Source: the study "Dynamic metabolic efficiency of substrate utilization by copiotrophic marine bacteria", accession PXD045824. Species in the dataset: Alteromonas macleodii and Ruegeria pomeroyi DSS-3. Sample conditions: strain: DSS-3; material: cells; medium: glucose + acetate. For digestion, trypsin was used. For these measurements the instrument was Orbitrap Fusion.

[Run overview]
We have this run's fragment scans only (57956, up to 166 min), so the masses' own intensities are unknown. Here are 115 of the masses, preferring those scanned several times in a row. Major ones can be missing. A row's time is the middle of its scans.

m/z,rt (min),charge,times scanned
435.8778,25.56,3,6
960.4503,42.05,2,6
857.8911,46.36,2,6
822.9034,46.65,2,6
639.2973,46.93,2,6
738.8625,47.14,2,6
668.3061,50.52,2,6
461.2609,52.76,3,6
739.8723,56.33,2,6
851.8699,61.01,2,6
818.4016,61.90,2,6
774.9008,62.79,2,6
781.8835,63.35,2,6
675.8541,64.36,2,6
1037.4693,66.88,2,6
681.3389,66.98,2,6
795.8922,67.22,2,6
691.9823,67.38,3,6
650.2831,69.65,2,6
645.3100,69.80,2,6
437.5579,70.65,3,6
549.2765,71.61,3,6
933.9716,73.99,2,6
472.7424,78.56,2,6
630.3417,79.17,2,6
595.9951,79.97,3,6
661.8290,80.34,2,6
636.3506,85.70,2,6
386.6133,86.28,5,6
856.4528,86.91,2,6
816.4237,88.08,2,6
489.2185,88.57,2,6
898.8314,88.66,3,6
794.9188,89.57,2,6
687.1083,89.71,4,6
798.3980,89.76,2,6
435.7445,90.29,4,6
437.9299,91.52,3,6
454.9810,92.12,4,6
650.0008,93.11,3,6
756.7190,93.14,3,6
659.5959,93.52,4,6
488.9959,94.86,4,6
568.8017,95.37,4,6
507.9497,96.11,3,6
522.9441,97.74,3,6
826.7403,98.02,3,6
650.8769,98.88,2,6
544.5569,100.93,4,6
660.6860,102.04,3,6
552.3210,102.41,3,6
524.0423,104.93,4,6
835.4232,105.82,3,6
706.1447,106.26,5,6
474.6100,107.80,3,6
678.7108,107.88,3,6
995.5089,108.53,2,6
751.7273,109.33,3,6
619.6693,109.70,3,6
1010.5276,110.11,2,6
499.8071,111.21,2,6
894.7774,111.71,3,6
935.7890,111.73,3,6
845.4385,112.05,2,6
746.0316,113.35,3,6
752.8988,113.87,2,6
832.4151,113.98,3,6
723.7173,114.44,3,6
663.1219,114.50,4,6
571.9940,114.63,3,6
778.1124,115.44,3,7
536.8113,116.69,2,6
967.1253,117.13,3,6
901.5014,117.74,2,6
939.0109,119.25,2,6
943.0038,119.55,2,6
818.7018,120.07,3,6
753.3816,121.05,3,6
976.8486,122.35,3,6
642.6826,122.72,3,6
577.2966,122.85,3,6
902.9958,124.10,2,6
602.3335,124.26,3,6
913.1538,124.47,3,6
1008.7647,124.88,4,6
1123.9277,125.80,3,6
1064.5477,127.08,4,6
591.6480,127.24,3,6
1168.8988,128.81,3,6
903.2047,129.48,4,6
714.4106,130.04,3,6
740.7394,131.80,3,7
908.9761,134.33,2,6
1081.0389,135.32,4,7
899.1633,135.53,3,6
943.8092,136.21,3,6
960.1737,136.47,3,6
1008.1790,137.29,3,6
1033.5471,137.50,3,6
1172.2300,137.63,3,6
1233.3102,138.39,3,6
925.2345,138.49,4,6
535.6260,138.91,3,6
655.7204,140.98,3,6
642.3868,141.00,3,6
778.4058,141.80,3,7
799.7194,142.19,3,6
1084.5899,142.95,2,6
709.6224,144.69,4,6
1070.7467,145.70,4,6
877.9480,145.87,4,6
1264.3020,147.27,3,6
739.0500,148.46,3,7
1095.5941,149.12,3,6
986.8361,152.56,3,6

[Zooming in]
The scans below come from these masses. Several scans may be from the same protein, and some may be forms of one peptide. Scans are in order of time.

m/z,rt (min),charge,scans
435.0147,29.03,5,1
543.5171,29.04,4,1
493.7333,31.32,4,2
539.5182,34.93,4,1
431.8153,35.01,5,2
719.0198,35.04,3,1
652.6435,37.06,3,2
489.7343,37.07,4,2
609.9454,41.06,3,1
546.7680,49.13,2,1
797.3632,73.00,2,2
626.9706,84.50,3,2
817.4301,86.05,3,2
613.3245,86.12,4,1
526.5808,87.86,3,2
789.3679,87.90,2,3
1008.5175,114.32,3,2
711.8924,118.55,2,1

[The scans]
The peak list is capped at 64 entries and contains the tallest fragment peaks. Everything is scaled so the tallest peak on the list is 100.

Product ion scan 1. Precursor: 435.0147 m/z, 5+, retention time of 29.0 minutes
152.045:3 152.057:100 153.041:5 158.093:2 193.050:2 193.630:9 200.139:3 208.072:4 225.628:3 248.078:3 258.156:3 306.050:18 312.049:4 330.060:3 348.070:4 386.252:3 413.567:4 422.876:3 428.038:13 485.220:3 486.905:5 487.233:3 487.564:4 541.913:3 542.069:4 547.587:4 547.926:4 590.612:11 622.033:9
Peak assignments:
* 225.63 = y3^2+ +M[Oxidation]RK
* 486.91 = y11^3+
* 200.14 = b2 +AK
* 386.25 = y3-64
* 193.63 = y3-64^2+
Rank 1: AKNAQEAHEC[Carbamidomethyl]IRPTDM[Oxidation]RK
Est. probability: 0.60
Could also be: other, 0.40
Protein: DNA topoisomerase 1 (topA, Q5LNX4), if the peptide is right

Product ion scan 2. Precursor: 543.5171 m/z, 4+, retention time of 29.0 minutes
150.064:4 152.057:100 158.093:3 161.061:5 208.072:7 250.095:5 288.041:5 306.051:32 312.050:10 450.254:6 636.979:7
Peak assignments:
* 450.25 = y3 +M[Oxidation]RK
Rank 1: AKNAQEAHEC[Carbamidomethyl]IRPTDM[Oxidation]RK
Est. probability: 0.60
Could also be: other, 0.40
Protein: DNA topoisomerase 1 (topA, Q5LNX4), if the peptide is right

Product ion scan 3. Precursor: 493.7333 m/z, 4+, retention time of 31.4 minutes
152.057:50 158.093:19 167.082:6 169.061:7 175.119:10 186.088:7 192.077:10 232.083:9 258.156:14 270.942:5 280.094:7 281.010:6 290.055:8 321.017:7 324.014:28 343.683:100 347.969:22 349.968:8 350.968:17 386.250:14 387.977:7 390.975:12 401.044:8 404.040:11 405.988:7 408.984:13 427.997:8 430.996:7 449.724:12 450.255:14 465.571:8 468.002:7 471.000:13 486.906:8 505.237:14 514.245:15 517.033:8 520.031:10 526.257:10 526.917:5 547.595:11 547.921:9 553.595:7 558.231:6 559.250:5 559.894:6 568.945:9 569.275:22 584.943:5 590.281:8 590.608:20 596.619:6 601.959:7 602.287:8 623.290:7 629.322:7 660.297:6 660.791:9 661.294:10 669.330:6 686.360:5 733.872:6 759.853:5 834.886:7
Peak assignments:
* 450.26 = y3 +M[Oxidation]RK
* 486.91 = y11^3+
* 553.60 = y13^3+ +EA
* 186.09 = b2 +NA
* 386.25 = y3-64
* 169.06 = b2-17
* 158.09 = a2
Rank 1: NAQEAHEC[Carbamidomethyl]IRPTDM[Oxidation]RK
Est. probability: 0.90
Protein: DNA topoisomerase 1 (topA, Q5LNX4)

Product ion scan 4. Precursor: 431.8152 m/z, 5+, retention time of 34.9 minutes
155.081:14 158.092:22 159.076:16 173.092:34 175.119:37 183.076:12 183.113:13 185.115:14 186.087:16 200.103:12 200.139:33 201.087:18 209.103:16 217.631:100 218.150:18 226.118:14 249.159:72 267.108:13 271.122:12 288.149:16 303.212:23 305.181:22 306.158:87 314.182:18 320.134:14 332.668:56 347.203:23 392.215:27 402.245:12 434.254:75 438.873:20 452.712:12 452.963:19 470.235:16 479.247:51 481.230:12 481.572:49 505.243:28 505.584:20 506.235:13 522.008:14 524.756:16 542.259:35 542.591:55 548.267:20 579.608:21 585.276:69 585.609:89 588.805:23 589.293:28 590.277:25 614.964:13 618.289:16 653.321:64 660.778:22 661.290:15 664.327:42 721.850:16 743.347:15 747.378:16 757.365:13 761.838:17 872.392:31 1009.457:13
Peak assignments:
* 303.21 = y2 +RK
* 434.25 = y3 +M
* 217.63 = y3^2+
* 747.38 = y6 +PTD
* 588.81 = y9^2+ +C[Carbamidomethyl]IR
* 653.32 = y10^2+ +E
* 721.85 = y11^2+ +H
* 481.57 = y11^3+
* 757.37 = y12^2+ +A
* 505.24 = y12^3+
* 548.27 = y13^3+ +E
* 200.14 = b2 +AK
* 314.18 = b3 +N
* 470.24 = b12^3+
* 618.29 = b16^3+
* 183.11 = b2-17
* 481.23 = b9-18^2+
Rank 1: AKNAQEAHEC[Carbamidomethyl]IRPTDMRK
Est. probability: 0.99
Protein: DNA topoisomerase 1 (topA, Q5LNX4)

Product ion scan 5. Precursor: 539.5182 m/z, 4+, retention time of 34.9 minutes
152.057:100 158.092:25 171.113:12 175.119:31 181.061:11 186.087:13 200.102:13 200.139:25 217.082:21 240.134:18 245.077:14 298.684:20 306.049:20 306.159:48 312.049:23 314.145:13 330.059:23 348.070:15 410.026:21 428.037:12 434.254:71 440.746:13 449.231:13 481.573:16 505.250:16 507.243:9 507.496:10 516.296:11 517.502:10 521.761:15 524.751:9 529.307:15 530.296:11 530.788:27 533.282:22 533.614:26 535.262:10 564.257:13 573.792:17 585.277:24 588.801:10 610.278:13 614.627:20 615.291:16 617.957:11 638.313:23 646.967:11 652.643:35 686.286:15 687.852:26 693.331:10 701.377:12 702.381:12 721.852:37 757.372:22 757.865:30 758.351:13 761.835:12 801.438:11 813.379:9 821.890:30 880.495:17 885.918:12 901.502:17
The same neutral mass as scan 4, in a different charge state and at about the same time. Recurring here: that scan's b2, y3, y9^2+, y11^2+, y11^3+, y12^2+ and y12^3+.
Peak assignments:
* 434.25 = y3 +MRK
* 588.80 = y9^2+
* 721.85 = y11^2+ +HE
* 481.57 = y11^3+
* 757.37 = y12^2+ +A
* 505.25 = y12^3+
* 821.89 = y13^2+ +E
* 885.92 = y14^2+ +Q
* 614.63 = y15^3+ +A
* 652.64 = y16^3+ +N
* 521.76 = y17^4+ +K
* 200.14 = b2 +AK
* 813.38 = y13-17^2+
* 535.26 = precursor-17^4+
* 314.15 = int. NAQ
Rank 1: AKNAQEAHEC[Carbamidomethyl]IRPTDMRK
Est. probability: 0.90
Protein: DNA topoisomerase 1 (topA, Q5LNX4)

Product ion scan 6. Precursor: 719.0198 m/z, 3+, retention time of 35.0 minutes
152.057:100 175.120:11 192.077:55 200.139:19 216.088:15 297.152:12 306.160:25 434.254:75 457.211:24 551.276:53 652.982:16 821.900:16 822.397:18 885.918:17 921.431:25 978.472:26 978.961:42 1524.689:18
Same neutral mass as scan 5, in a different charge state and at about the same time. Shared peaks include scan 5's b2, y3, y13^2+ and y14^2+.
Peak assignments:
* 434.25 = y3 +MRK
* 821.90 = y13^2+
* 885.92 = y14^2+ +Q
* 921.43 = y15^2+ +A
* 978.47 = y16^2+ +N
* 200.14 = b2 +AK
* 297.15 = b3-17
* 822.40 = y13^2+ isotope
Rank 1: AKNAQEAHEC[Carbamidomethyl]IRPTDMRK
Est. probability: 0.90
Protein: DNA topoisomerase 1 (topA, Q5LNX4)

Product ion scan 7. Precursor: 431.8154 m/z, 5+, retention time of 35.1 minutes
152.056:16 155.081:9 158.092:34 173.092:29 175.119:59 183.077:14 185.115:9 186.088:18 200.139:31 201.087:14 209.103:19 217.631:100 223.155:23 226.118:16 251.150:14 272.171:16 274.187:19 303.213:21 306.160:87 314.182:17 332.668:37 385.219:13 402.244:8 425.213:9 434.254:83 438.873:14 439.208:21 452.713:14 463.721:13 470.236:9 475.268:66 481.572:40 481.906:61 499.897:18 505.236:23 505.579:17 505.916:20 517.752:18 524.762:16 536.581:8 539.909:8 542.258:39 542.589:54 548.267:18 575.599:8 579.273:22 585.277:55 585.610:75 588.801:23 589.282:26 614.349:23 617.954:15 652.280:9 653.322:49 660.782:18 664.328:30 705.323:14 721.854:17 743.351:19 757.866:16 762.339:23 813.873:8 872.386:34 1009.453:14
The same precursor as scan 4 and at about the same time. Recurring here: scan 4's y2, y3, y3^2+, y9^2+, y10^2+, y11^2+, y11^3+ and y13^3+.
Peak assignments:
* 303.21 = y2 +RK
* 434.25 = y3 +M
* 217.63 = y3^2+
* 588.80 = y9^2+
* 653.32 = y10^2+ +E
* 721.85 = y11^2+ +H
* 481.57 = y11^3+
* 548.27 = y13^3+ +EA
* 200.14 = b2 +AK
* 314.18 = b3 +N
* 385.22 = b4 +A
* 470.24 = int. RPTD
* 481.91 = y11^3+ isotope
Rank 1: AKNAQEAHEC[Carbamidomethyl]IRPTDMRK
Est. probability: 0.99
Protein: DNA topoisomerase 1 (topA, Q5LNX4)

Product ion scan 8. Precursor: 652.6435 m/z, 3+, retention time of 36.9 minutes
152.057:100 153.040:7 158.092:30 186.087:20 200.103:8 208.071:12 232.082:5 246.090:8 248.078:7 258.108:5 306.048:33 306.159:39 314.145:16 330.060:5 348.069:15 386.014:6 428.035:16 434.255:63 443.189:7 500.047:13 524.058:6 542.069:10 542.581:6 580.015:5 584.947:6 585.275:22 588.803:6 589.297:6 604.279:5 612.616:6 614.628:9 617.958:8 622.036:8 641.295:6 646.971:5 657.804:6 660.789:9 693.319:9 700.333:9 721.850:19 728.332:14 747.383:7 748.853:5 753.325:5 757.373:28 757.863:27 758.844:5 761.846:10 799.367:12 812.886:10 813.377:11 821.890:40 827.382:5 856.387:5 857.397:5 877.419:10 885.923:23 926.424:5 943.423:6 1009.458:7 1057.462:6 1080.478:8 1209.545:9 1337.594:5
Compared with scan 6, the neutral mass is about 199.13 Da lighter. Shared peaks include that scan's y3, y13^2+ and y14^2+.
Peak assignments:
* 434.26 = y3 +MRK
* 747.38 = y6 +PTD
* 588.80 = y9^2+ +C[Carbamidomethyl]IR
* 721.85 = y11^2+ +HE
* 757.37 = y12^2+ +A
* 821.89 = y13^2+ +E
* 885.92 = y14^2+ +Q
* 614.63 = y15^3+ +A
* 186.09 = b2 +NA
* 314.15 = b3 +Q
* 443.19 = b4 +E
* 1209.55 = b10
* 761.85 = b13^2+ +PTD
* 748.85 = y12-17^2+
* 812.89 = y13-18^2+
* 813.38 = y13-17^2+
* 753.33 = b13-17^2+
* 158.09 = a2
* 646.97 = precursor-17^3+
Rank 1: NAQEAHEC[Carbamidomethyl]IRPTDMRK
Est. probability: 0.90
Protein: DNA topoisomerase 1 (topA, Q5LNX4)

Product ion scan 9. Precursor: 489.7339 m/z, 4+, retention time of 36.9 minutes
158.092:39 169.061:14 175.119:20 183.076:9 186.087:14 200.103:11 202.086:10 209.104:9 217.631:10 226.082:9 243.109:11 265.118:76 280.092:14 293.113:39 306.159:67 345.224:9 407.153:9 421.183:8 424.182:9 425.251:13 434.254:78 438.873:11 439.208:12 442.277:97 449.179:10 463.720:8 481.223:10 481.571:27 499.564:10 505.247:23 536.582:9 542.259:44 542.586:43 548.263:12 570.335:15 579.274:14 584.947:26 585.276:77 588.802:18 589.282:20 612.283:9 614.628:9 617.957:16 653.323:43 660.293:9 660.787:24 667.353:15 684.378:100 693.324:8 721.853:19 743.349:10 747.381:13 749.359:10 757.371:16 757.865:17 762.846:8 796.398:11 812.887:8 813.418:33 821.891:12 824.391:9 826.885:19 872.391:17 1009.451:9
Same neutral mass as scan 8, in a different charge state and at about the same time. Shared peaks include scan 8's b2, y3, y6, y9^2+, y11^2+, y12^2+, y13^2+ and y15^3+.
Peak assignments:
* 434.25 = y3 +MRK
* 217.63 = y3^2+
* 747.38 = y6 +PTD
* 588.80 = y9^2+ +C[Carbamidomethyl]IR
* 653.32 = y10^2+ +E
* 721.85 = y11^2+ +H
* 481.57 = y11^3+
* 757.37 = y12^2+ +A
* 505.25 = y12^3+
* 821.89 = y13^2+ +E
* 548.26 = y13^3+
* 614.63 = y15^3+ +AQ
* 186.09 = b2 +NA
* 812.89 = y13-18^2+
* 169.06 = b2-17
* 158.09 = a2
Rank 1: NAQEAHEC[Carbamidomethyl]IRPTDMRK
Est. probability: 0.99
Protein: DNA topoisomerase 1 (topA, Q5LNX4)
Looks chimeric with: YENQPGIR (2+, m/z 488.75): y1 175.12, b2 293.11, y3 345.22, b3 407.15, y4 442.28, y5 570.34, y6 684.38, y7 813.42

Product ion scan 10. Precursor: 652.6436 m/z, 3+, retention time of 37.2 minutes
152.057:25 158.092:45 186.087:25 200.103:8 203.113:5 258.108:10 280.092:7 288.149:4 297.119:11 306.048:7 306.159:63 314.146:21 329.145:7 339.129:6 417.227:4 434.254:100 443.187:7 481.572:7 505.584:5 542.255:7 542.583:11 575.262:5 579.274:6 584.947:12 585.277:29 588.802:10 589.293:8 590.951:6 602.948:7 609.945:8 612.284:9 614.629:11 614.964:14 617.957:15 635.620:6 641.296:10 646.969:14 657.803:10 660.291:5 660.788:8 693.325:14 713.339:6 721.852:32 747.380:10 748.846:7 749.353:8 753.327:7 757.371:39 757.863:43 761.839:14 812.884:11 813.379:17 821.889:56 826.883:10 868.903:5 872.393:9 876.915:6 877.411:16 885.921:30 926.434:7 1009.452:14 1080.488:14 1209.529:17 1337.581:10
Same precursor as scan 8 and at about the same time. The peaks in common include that scan's y3, y6, y9^2+, y11^2+, y12^2+, y13^2+, y14^2+ and y15^3+.
Peak assignments:
* 434.25 = y3 +MRK
* 747.38 = y6 +PTD
* 588.80 = y9^2+ +C[Carbamidomethyl]IR
* 721.85 = y11^2+ +HE
* 757.37 = y12^2+ +A
* 821.89 = y13^2+ +E
* 885.92 = y14^2+ +Q
* 590.95 = y14^3+
* 614.63 = y15^3+ +A
* 186.09 = b2 +NA
* 314.15 = b3 +Q
* 443.19 = b4 +E
* 761.84 = b13^2+
* 417.23 = y3-17
* 713.34 = y11-17^2+
* 812.88 = y13-18^2+
* 813.38 = y13-17^2+
* 876.92 = y14-18^2+
* 877.41 = y14-17^2+
* 297.12 = b3-17
* 753.33 = b13-17^2+
* 158.09 = a2
* 646.97 = precursor-17^3+
* 200.10 = int. AQ
* 258.11 = int. QE
* 288.15 = int. MR
* 329.15 = int. AQE
* 614.96 = y15^3+ isotope
Rank 1: NAQEAHEC[Carbamidomethyl]IRPTDMRK
Est. probability: 0.90
Protein: DNA topoisomerase 1 (topA, Q5LNX4)

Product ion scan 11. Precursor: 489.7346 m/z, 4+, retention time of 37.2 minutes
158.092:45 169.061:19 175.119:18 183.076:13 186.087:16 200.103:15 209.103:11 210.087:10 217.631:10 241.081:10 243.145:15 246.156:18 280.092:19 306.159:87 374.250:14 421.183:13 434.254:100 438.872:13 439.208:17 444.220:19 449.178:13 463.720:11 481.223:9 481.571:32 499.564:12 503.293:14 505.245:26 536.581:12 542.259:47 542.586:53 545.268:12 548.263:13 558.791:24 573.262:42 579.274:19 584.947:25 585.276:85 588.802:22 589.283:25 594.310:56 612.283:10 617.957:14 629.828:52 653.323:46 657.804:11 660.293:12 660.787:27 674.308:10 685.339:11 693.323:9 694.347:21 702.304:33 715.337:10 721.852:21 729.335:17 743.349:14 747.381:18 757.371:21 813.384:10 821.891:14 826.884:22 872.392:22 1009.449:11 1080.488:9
The same neutral mass as scan 10, at another charge and at about the same time. Recurring here: that scan's b2, y3, y6, y9^2+, y11^2+, y12^2+ and y13^2+.
Peak assignments:
* 434.25 = y3 +MRK
* 217.63 = y3^2+
* 747.38 = y6 +PTD
* 588.80 = y9^2+ +C[Carbamidomethyl]IR
* 653.32 = y10^2+ +E
* 721.85 = y11^2+ +H
* 481.57 = y11^3+
* 757.37 = y12^2+ +A
* 505.25 = y12^3+
* 821.89 = y13^2+ +E
* 548.26 = y13^3+
* 186.09 = b2 +NA
* 813.38 = y13-17^2+
* 169.06 = b2-17
* 158.09 = a2
Rank 1: NAQEAHEC[Carbamidomethyl]IRPTDMRK
Est. probability: 0.99
Protein: DNA topoisomerase 1 (topA, Q5LNX4)

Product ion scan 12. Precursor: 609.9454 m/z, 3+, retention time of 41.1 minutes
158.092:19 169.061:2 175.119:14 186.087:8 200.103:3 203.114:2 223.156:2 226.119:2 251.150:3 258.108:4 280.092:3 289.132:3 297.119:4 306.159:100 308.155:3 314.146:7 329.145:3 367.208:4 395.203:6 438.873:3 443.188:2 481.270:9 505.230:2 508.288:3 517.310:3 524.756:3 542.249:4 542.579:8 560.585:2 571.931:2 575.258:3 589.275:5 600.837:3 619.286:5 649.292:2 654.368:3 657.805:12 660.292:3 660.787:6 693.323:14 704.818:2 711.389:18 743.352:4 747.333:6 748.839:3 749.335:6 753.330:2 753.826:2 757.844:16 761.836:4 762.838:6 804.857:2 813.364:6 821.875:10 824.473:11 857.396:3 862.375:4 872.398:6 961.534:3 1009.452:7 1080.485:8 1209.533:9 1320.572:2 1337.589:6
Relative to scan 9, the neutral mass is about 128.09 Da lighter. Shared peaks include scan 9's b2. Shifted by that mass, divided by the ion's charge: that scan's y3 to 306.16 (y2 here), y6 to 619.29 (y5 here), y9^2+ to 524.76 (y8^2+ here), y10^2+ to 589.28 (y9^2+ here), y11^2+ to 657.81 (y10^2+ here).
Peak assignments:
* 175.12 = y1 +R
* 306.16 = y2 +M
* 619.29 = y5 +PTD
* 524.76 = y8^2+ +C[Carbamidomethyl]IR
* 589.28 = y9^2+ +E
* 657.81 = y10^2+ +H
* 693.32 = y11^2+ +A
* 757.84 = y12^2+ +E
* 821.88 = y13^2+ +Q
* 857.40 = y14^2+ +A
* 571.93 = y14^3+
* 186.09 = b2 +NA
* 314.15 = b3 +Q
* 443.19 = b4 +E
* 1209.53 = b10
* 761.84 = b13^2+ +PTD
* 289.13 = y2-17
* 649.29 = y10-17^2+
* 748.84 = y12-18^2+
* 749.34 = y12-17^2+
* 813.36 = y13-17^2+
* 169.06 = b2-17
* 297.12 = b3-17
* 753.33 = b13-17^2+
* 158.09 = a2
* 200.10 = int. AQ
* 258.11 = int. QE
* 329.15 = int. AQE
* 753.83 = b13-17^2+ isotope
Rank 1: NAQEAHEC[Carbamidomethyl]IRPTDMR
Est. probability: 0.99
Protein: DNA topoisomerase 1 (topA, Q5LNX4)
Looks chimeric with: GTVHLGHALSAR (2+, m/z 609.84): b4 395.20, b5 508.29, y5 517.31, y6 654.37, y7 711.39, y8 824.47, y9 961.53

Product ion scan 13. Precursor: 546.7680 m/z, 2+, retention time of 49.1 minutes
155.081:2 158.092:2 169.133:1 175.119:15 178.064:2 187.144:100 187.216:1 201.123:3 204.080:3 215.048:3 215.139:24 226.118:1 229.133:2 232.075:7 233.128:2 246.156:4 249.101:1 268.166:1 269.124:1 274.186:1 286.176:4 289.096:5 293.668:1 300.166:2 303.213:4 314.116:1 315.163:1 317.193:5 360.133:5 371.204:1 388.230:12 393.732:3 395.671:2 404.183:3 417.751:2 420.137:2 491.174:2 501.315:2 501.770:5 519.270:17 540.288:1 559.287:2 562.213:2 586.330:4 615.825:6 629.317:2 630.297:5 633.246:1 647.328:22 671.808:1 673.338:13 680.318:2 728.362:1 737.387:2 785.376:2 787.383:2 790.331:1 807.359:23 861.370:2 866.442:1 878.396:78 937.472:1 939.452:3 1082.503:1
Peak assignments:
* 175.12 = y1 +R
* 246.16 = y2 +A
* 317.19 = y3 +A
* 388.23 = y4 +A
* 519.27 = y5 +M
* 647.33 = y6 +Q
* 807.36 = y7 +C[Carbamidomethyl]
* 404.18 = y7^2+
* 878.40 = y8 +A
* 215.14 = b2 +TI
* 286.18 = b3 +A
* 158.09 = y1-17
* 300.17 = y3-17
* 371.20 = y4-17
* 630.30 = y6-17
* 790.33 = y7-17
* 395.67 = y7-17^2+
* 861.37 = y8-17
* 268.17 = b3-18
* 187.14 = a2
* 204.08 = int. AC[Carbamidomethyl]-28
* 232.08 = int. AC[Carbamidomethyl]
* 289.10 = int. C[Carbamidomethyl]Q
* 360.13 = int. AC[Carbamidomethyl]Q
* 420.14 = int. C[Carbamidomethyl]QM
* 491.17 = int. AC[Carbamidomethyl]QM
Rank 1: TIAC[Carbamidomethyl]QMAAAR
Est. probability: 0.99
Protein: DNA topoisomerase 1 (topA, Q5LNX4)

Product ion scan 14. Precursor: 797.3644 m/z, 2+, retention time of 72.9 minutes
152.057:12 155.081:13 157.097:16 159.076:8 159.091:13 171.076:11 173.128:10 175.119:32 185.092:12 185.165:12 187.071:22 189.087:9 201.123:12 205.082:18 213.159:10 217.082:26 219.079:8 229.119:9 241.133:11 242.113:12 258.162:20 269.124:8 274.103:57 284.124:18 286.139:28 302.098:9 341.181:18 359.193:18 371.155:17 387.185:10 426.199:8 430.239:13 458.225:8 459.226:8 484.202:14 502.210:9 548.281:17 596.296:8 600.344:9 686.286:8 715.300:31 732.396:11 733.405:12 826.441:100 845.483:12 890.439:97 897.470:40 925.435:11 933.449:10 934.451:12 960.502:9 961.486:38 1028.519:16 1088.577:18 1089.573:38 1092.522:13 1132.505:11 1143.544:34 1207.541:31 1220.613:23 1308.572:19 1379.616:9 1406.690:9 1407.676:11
Peak assignments:
* 175.12 = y1 +R
* 890.44 = y8
* 961.49 = y9 +A
* 1092.52 = y10 +M
* 1207.54 = y11 +D
* 217.08 = b2 +TD
* 274.10 = b3 +G
* 387.19 = b4 +I
* 502.21 = b5 +D
* 430.24 = y4-64
* 600.34 = y6-64
* 826.44 = y8-64
* 1028.52 = y10-64
* 1143.54 = y11-64
* 484.20 = b5-18
* 686.29 = b7-18
* 189.09 = a2
* 359.19 = a4
* 286.14 = int. DGI
Rank 1: TDGIDMAPEAVM[Oxidation]ATR
Est. probability: 0.99
Protein: DNA topoisomerase 1 (topA, Q5LNX4)

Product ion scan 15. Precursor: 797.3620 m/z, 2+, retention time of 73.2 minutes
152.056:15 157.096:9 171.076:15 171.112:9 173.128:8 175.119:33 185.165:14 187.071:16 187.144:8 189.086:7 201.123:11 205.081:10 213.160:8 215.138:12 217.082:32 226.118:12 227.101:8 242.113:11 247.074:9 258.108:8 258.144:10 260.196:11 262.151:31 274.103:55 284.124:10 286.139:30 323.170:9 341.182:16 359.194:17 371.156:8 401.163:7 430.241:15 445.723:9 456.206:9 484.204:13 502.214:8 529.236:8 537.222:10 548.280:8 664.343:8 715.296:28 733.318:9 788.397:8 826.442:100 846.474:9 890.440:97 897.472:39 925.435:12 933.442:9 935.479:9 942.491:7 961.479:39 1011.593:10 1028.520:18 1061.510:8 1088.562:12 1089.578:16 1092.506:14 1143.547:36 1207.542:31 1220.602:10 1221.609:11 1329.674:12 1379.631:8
The same precursor as scan 14 and at about the same time. Recurring here: that scan's b2, b3, b5, y1, y8, y9 and y11.
Peak assignments:
* 175.12 = y1 +R
* 664.34 = y6
* 890.44 = y8 +PE
* 445.72 = y8^2+
* 961.48 = y9 +A
* 1207.54 = y11 +DM
* 217.08 = b2 +TD
* 274.10 = b3 +G
* 502.21 = b5 +ID
* 430.24 = y4-64
* 826.44 = y8-64
* 897.47 = y9-64
* 1028.52 = y10-64
* 1143.55 = y11-64
* 484.20 = b5-18
* 189.09 = a2
* 286.14 = int. DGI
* 401.16 = int. DGID
Rank 1: TDGIDMAPEAVM[Oxidation]ATR
Est. probability: 0.99
Protein: DNA topoisomerase 1 (topA, Q5LNX4)

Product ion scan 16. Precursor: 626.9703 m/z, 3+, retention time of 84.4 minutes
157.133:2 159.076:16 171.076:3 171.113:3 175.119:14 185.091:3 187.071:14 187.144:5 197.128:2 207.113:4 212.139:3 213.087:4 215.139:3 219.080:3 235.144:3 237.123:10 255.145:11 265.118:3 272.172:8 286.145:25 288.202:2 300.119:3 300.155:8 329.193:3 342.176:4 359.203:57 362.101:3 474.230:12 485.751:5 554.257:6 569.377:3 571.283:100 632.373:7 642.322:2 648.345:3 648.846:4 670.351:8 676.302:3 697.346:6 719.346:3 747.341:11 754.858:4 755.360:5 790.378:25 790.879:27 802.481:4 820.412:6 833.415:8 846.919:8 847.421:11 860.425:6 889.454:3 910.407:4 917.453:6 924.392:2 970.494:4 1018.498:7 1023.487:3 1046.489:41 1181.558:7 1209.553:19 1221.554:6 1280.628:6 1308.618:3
Peak assignments:
* 175.12 = y1 +R
* 272.17 = y2 +P
* 359.20 = y3 +S
* 474.23 = y4 +D
* 571.28 = y5 +P
* 286.15 = y5^2+
* 670.35 = y6 +V
* 833.42 = y7 +Y
* 697.35 = y12^2+
* 754.86 = y13^2+ +D
* 790.38 = y14^2+ +A
* 846.92 = y15^2+ +I
* 187.07 = b2 +DA
* 300.16 = b3 +I
* 642.32 = b6 +ADR
* 917.45 = b9 +FGA
* 1046.49 = b10 +E
* 1209.55 = b11 +Y
* 1308.62 = b12 +V
* 255.15 = y2-17
* 342.18 = y3-17
* 554.26 = y5-17
* 159.08 = a2
* 889.45 = a9
* 1018.50 = a10
* 1181.56 = a11
* 1280.63 = a12
* 185.09 = int. SP
* 197.13 = int. VP
* 213.09 = int. PD
* 300.12 = int. PDS
* 755.36 = y13^2+ isotope
* 790.88 = y14^2+ isotope
* 847.42 = y15^2+ isotope
Rank 1: DAIADRFGAEYVPDSPR
Est. probability: 0.99
Protein: DNA topoisomerase 1 (topA, Q5LNX4)

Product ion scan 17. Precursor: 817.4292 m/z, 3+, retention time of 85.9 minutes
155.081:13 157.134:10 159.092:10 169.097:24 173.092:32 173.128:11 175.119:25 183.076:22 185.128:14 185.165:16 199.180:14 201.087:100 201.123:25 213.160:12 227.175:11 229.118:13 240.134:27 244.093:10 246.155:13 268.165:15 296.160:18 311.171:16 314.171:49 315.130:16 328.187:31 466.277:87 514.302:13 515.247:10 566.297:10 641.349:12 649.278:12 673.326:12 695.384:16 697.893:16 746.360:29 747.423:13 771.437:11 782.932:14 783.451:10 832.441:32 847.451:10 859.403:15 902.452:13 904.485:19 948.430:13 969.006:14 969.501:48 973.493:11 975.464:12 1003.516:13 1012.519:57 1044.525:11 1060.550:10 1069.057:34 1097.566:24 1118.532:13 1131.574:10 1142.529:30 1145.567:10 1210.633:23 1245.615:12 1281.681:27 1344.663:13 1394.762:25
Peak assignments:
* 175.12 = y1 +R
* 466.28 = y4 +PPP
* 695.38 = y6 +TQ
* 832.44 = y7 +H
* 969.50 = y8 +H
* 1097.57 = y9 +Q
* 1210.63 = y10 +L
* 1281.68 = y11 +A
* 641.35 = y11^2+
* 1394.76 = y12 +L
* 697.89 = y12^2+
* 747.42 = y13^2+ +V
* 782.93 = y14^2+ +A
* 847.45 = y15^2+ +E
* 904.49 = y16^2+ +N
* 969.01 = y17^2+ +E
* 1012.52 = y18^2+ +S
* 1069.06 = y19^2+ +L
* 201.09 = b2 +EA
* 314.17 = b3 +I
* 1003.52 = y18-18^2+
* 1060.55 = y19-17^2+
* 183.08 = b2-18
* 296.16 = b3-18
* 173.09 = a2
* 157.13 = int. AI-28
* 173.13 = int. LS-28
* 185.13 = int. AI
* 199.18 = int. IL-28
* 201.12 = int. LS
* 227.18 = int. IL
* 244.09 = int. EN
* 315.13 = int. NEA
Rank 1: EAILSENEAVLALQHHTQPPPR
Est. probability: 0.99
Protein: DNA topoisomerase 1 (topA, Q5LNX4)
Looks chimeric with: LVDYPADWGTPGADR (2+, m/z 816.88): b2 213.16, b3 328.19, y7 673.33, y8 859.40, y11 1142.53

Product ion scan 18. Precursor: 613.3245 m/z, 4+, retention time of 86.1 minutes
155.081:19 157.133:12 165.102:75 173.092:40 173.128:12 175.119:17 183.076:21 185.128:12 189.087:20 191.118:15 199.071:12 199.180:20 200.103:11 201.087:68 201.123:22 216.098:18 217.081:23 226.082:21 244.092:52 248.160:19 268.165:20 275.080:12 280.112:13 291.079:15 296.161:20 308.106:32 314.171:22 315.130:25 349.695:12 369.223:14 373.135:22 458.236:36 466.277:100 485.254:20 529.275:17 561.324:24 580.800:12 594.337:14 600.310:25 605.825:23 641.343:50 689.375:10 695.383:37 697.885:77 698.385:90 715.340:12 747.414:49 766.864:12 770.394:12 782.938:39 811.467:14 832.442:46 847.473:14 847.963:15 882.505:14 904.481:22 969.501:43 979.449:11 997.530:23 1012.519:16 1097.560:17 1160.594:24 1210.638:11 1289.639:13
Same neutral mass as scan 17, in a different charge state and at about the same time. The peaks in common include that scan's y9, y10, y11^2+, y12^2+, y13^2+, y14^2+, y16^2+ and y18^2+.
Peak assignments:
* 175.12 = y1 +R
* 369.22 = y3 +PP
* 466.28 = y4 +P
* 594.34 = y5 +Q
* 695.38 = y6 +T
* 832.44 = y7 +H
* 969.50 = y8 +H
* 485.25 = y8^2+
* 1097.56 = y9 +Q
* 1210.64 = y10 +L
* 605.83 = y10^2+
* 641.34 = y11^2+ +A
* 697.89 = y12^2+ +L
* 747.41 = y13^2+ +V
* 782.94 = y14^2+ +A
* 904.48 = y16^2+ +NE
* 1012.52 = y18^2+ +SE
* 201.09 = b2 +EA
* 314.17 = b3 +I
* 689.38 = y12-17^2+
* 183.08 = b2-18
* 296.16 = b3-18
* 173.09 = a2
* 157.13 = int. AI-28
* 173.13 = int. LS-28
* 185.13 = int. AI
* 189.09 = int. SE-28
* 199.07 = int. SE-18
* 201.12 = int. LS
* 216.10 = int. EN-28
* 217.08 = int. SE
* 226.08 = int. EN-18
* 244.09 = int. EN
* 315.13 = int. NEA
* 373.14 = int. ENE
Rank 1: EAILSENEAVLALQHHTQPPPR
Est. probability: 0.99
Protein: DNA topoisomerase 1 (topA, Q5LNX4)
Looks chimeric with: FC[Carbamidomethyl]NEEYDALHAELTK (3+, m/z 613.94): y2 248.16, b2 308.11, y5 561.32, y6 698.39, y7 811.47, y8 882.51, y9 997.53, y10 1160.59, y11 1289.64

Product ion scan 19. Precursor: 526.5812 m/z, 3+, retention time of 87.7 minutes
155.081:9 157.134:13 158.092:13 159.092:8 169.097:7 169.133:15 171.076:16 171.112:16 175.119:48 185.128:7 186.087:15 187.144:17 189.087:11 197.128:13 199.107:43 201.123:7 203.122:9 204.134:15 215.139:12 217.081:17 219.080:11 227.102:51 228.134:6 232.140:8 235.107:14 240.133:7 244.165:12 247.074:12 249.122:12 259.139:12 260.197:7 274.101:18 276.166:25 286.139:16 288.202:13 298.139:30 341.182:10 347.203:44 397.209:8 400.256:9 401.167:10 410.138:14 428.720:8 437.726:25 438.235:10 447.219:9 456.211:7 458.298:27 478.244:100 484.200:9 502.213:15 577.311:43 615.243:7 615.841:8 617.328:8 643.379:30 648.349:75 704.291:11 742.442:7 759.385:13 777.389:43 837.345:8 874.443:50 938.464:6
Compared with scan 15, the neutral mass is about 15.99 Da lighter. Recurring here: that scan's b2, b3, b5 and y1. Shifted by that mass, divided by the ion's charge: that scan's y6 to 648.35, y8 to 874.44, y8^2+ to 437.73.
Peak assignments:
* 175.12 = y1 +R
* 276.17 = y2 +T
* 347.20 = y3 +A
* 478.24 = y4 +M
* 577.31 = y5 +V
* 648.35 = y6 +A
* 777.39 = y7 +E
* 874.44 = y8 +P
* 437.73 = y8^2+
* 217.08 = b2 +TD
* 274.10 = b3 +G
* 502.21 = b5 +ID
* 704.29 = b7 +MA
* 158.09 = y1-17
* 259.14 = y2-17
* 759.39 = y7-18
* 428.72 = y8-18^2+
* 484.20 = b5-18
* 615.24 = b6-18
* 189.09 = a2
* 169.10 = int. AP
* 171.11 = int. GI
* 199.11 = int. PE-28
* 219.08 = int. DM-28
* 227.10 = int. PE
* 247.07 = int. DM
* 286.14 = int. DGI
* 298.14 = int. APE
* 397.21 = int. PEAV
* 401.17 = int. DGID
Rank 1: TDGIDMAPEAVMATR
Est. probability: 0.99
Protein: DNA topoisomerase 1 (topA, Q5LNX4)

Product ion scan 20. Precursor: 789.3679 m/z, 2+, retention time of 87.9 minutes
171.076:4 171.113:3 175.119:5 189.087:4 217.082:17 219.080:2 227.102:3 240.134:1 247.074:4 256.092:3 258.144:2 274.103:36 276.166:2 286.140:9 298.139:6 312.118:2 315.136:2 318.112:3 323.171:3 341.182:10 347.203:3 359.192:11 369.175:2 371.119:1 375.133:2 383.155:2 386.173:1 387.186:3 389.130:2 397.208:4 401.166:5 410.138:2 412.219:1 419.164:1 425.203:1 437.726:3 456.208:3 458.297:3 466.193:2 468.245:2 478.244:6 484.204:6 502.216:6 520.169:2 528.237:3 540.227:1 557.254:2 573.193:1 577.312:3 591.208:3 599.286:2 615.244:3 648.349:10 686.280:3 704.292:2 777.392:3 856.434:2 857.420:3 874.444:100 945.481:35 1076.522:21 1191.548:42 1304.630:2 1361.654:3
Same neutral mass as scan 19, in a different charge state and at about the same time. Recurring here: that scan's y2, y3, y4, y5, y6, y7, y8 and y8^2+.
Peak assignments:
* 175.12 = y1 +R
* 276.17 = y2 +T
* 347.20 = y3 +A
* 478.24 = y4 +M
* 577.31 = y5 +V
* 648.35 = y6 +A
* 777.39 = y7 +E
* 874.44 = y8 +P
* 437.73 = y8^2+
* 945.48 = y9 +A
* 1076.52 = y10 +M
* 1191.55 = y11 +D
* 1304.63 = y12 +I
* 1361.65 = y13 +G
* 217.08 = b2 +TD
* 274.10 = b3 +G
* 387.19 = b4 +I
* 502.22 = b5 +D
* 704.29 = b7 +MA
* 856.43 = y8-18
* 857.42 = y8-17
* 256.09 = b3-18
* 369.18 = b4-18
* 484.20 = b5-18
* 615.24 = b6-18
* 686.28 = b7-18
* 189.09 = a2
* 359.19 = a4
* 171.11 = int. GI
* 219.08 = int. DM-28
* 227.10 = int. PE
* 247.07 = int. DM
* 286.14 = int. DGI
* 298.14 = int. APE
* 318.11 = int. DMA
* 397.21 = int. PEAV
* 401.17 = int. DGID
* 599.29 = int. PEAVMA
Rank 1: TDGIDMAPEAVMATR
Est. probability: 0.99
Protein: DNA topoisomerase 1 (topA, Q5LNX4)

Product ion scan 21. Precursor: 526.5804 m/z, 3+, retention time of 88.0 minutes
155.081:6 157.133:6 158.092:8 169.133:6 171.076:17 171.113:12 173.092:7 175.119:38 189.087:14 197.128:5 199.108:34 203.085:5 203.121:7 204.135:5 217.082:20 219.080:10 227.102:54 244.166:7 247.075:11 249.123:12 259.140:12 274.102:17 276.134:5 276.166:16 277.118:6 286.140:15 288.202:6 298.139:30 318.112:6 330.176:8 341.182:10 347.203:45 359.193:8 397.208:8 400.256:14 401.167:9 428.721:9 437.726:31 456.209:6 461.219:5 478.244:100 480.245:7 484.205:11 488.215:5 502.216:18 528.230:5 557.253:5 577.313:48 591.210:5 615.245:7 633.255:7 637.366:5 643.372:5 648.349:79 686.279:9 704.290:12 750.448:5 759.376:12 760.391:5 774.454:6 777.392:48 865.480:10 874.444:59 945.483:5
The same neutral mass as scan 20, at another charge and at about the same time. The peaks in common include scan 20's y3, y4, y5, y6, y7, y8, y8^2+ and y9.
Peak assignments:
* 175.12 = y1 +R
* 276.17 = y2 +T
* 347.20 = y3 +A
* 478.24 = y4 +M
* 577.31 = y5 +V
* 648.35 = y6 +A
* 777.39 = y7 +E
* 874.44 = y8 +P
* 437.73 = y8^2+
* 945.48 = y9 +A
* 217.08 = b2 +TD
* 274.10 = b3 +G
* 502.22 = b5 +ID
* 633.26 = b6 +M
* 704.29 = b7 +A
* 158.09 = y1-17
* 259.14 = y2-17
* 330.18 = y3-17
* 461.22 = y4-17
* 759.38 = y7-18
* 428.72 = y8-18^2+
* 484.21 = b5-18
* 615.25 = b6-18
* 686.28 = b7-18
* 189.09 = a2
* 155.08 = int. AT-18
* 171.11 = int. GI
* 173.09 = int. AT
* 199.11 = int. PE-28
* 203.09 = int. MA
* 219.08 = int. DM-28
* 227.10 = int. PE
* 247.08 = int. DM
* 286.14 = int. DGI
* 298.14 = int. APE
* 318.11 = int. DMA
* 397.21 = int. PEAV
* 401.17 = int. DGID
Rank 1: TDGIDMAPEAVMATR
Est. probability: 0.99
Protein: DNA topoisomerase 1 (topA, Q5LNX4)

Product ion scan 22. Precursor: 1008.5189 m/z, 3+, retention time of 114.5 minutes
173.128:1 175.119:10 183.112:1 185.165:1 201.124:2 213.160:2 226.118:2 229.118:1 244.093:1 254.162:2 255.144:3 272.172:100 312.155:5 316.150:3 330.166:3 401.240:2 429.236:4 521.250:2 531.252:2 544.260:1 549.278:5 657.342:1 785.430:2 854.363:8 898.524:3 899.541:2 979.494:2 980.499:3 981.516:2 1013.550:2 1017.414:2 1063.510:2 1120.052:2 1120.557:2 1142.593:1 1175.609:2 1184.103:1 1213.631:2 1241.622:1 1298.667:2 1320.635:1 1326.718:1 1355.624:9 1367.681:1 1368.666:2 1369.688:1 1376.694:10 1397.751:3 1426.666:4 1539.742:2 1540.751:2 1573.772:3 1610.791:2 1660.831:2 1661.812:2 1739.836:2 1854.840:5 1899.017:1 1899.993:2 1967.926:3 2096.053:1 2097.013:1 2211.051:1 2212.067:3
Peak assignments:
* 175.12 = y1 +R
* 272.17 = y2 +P
* 531.25 = y5 +GSD
* 1063.51 = y19^2+
* 1120.05 = y20^2+ +L
* 1184.10 = y21^2+ +K
* 1241.62 = y22^2+ +D
* 201.12 = b2 +IS
* 330.17 = b3 +E
* 429.24 = b4 +V
* 657.34 = b6 +LD
* 898.52 = b8 +KL
* 1013.55 = b9 +D
* 1142.59 = b10 +E
* 1213.63 = b11 +A
* 1326.72 = b12 +L
* 1397.75 = b13 +A
* 1899.02 = b17
* 1376.69 = b25^2+
* 254.16 = y2-18
* 255.14 = y2-17
* 183.11 = b2-18
* 312.16 = b3-18
* 1367.68 = b25-18^2+
* 173.13 = a2
* 401.24 = a4
* 185.17 = int. VL-28
* 213.16 = int. VL
* 226.12 = int. PQ
* 229.12 = int. EV
* 316.15 = int. SEV
* 1120.56 = y20^2+ isotope
Rank 1: ISEVLDKLDEALAPQLYPPREDGSDPR
Est. probability: 0.99
Protein: DNA topoisomerase 1 (topA, Q5LNX4)

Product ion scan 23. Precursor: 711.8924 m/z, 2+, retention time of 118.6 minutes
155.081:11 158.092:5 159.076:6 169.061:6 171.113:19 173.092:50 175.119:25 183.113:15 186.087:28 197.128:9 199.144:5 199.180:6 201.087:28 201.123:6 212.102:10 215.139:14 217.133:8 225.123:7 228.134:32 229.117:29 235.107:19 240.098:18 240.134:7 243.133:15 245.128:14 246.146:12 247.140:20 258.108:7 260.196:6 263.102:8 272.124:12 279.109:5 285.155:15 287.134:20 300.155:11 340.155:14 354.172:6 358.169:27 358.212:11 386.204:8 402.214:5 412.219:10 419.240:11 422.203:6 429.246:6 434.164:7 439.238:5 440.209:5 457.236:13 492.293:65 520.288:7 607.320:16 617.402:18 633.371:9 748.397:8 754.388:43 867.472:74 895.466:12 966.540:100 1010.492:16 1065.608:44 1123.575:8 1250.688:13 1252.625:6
Peak assignments:
* 175.12 = y1 +R
* 492.29 = y4 +GFL
* 607.32 = y5 +D
* 754.39 = y6 +F
* 867.47 = y7 +L
* 966.54 = y8 +V
* 1065.61 = y9 +V
* 1250.69 = y11 +GQ
* 173.09 = b2 +AT
* 358.17 = b4 +GQ
* 457.24 = b5 +V
* 158.09 = y1-17
* 155.08 = b2-18
* 212.10 = b3-18
* 440.21 = b5-17
* 429.25 = a5
* 159.08 = int. TG
* 186.09 = int. GQ
* 199.14 = int. VV
* 228.13 = int. QV
* 235.11 = int. FD-28
* 263.10 = int. FD
* 285.16 = int. GQV
* 287.13 = int. TGQ
* 386.20 = int. TGQV
Rank 1: ATGQVVLFDGFLR
Est. probability: 0.99
Protein: DNA topoisomerase 1 (topA, Q5LNX4)

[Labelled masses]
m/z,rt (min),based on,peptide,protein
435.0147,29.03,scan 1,AKNAQEAHEC[Carbamidomethyl]IRPTDM[Oxidation]RK (uncertain),"topA, if the peptide is right"
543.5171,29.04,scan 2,AKNAQEAHEC[Carbamidomethyl]IRPTDM[Oxidation]RK (uncertain),"topA, if the peptide is right"
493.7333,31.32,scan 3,NAQEAHEC[Carbamidomethyl]IRPTDM[Oxidation]RK,topA
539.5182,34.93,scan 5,AKNAQEAHEC[Carbamidomethyl]IRPTDMRK,topA
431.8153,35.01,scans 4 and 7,AKNAQEAHEC[Carbamidomethyl]IRPTDMRK,topA
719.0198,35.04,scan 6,AKNAQEAHEC[Carbamidomethyl]IRPTDMRK,topA
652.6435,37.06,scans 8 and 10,NAQEAHEC[Carbamidomethyl]IRPTDMRK,topA
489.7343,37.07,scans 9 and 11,NAQEAHEC[Carbamidomethyl]IRPTDMRK,topA
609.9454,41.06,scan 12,NAQEAHEC[Carbamidomethyl]IRPTDMR,topA
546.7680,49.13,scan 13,TIAC[Carbamidomethyl]QMAAAR,topA
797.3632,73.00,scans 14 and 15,TDGIDMAPEAVM[Oxidation]ATR,topA
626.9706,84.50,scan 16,DAIADRFGAEYVPDSPR,topA
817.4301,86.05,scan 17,EAILSENEAVLALQHHTQPPPR,topA
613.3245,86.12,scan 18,EAILSENEAVLALQHHTQPPPR,topA
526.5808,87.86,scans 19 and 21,TDGIDMAPEAVMATR,topA
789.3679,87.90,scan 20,TDGIDMAPEAVMATR,topA
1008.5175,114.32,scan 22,ISEVLDKLDEALAPQLYPPREDGSDPR,topA
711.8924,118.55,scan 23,ATGQVVLFDGFLR,topA

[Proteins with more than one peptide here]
- Scans 3, 4, 5, 6, 7, 8, 9, 10, 11, 12, 13, 14, 15, 16, 17, 18, 19, 20, 21, 22 and 23: 9 peptides of DNA topoisomerase 1 (topA, Q5LNX4). These scans cover residues 299-330, 336-353, 376-385, 404-416, 471-492 and 599-625 of its 880 residues. Scans 1 and 2 may belong here too.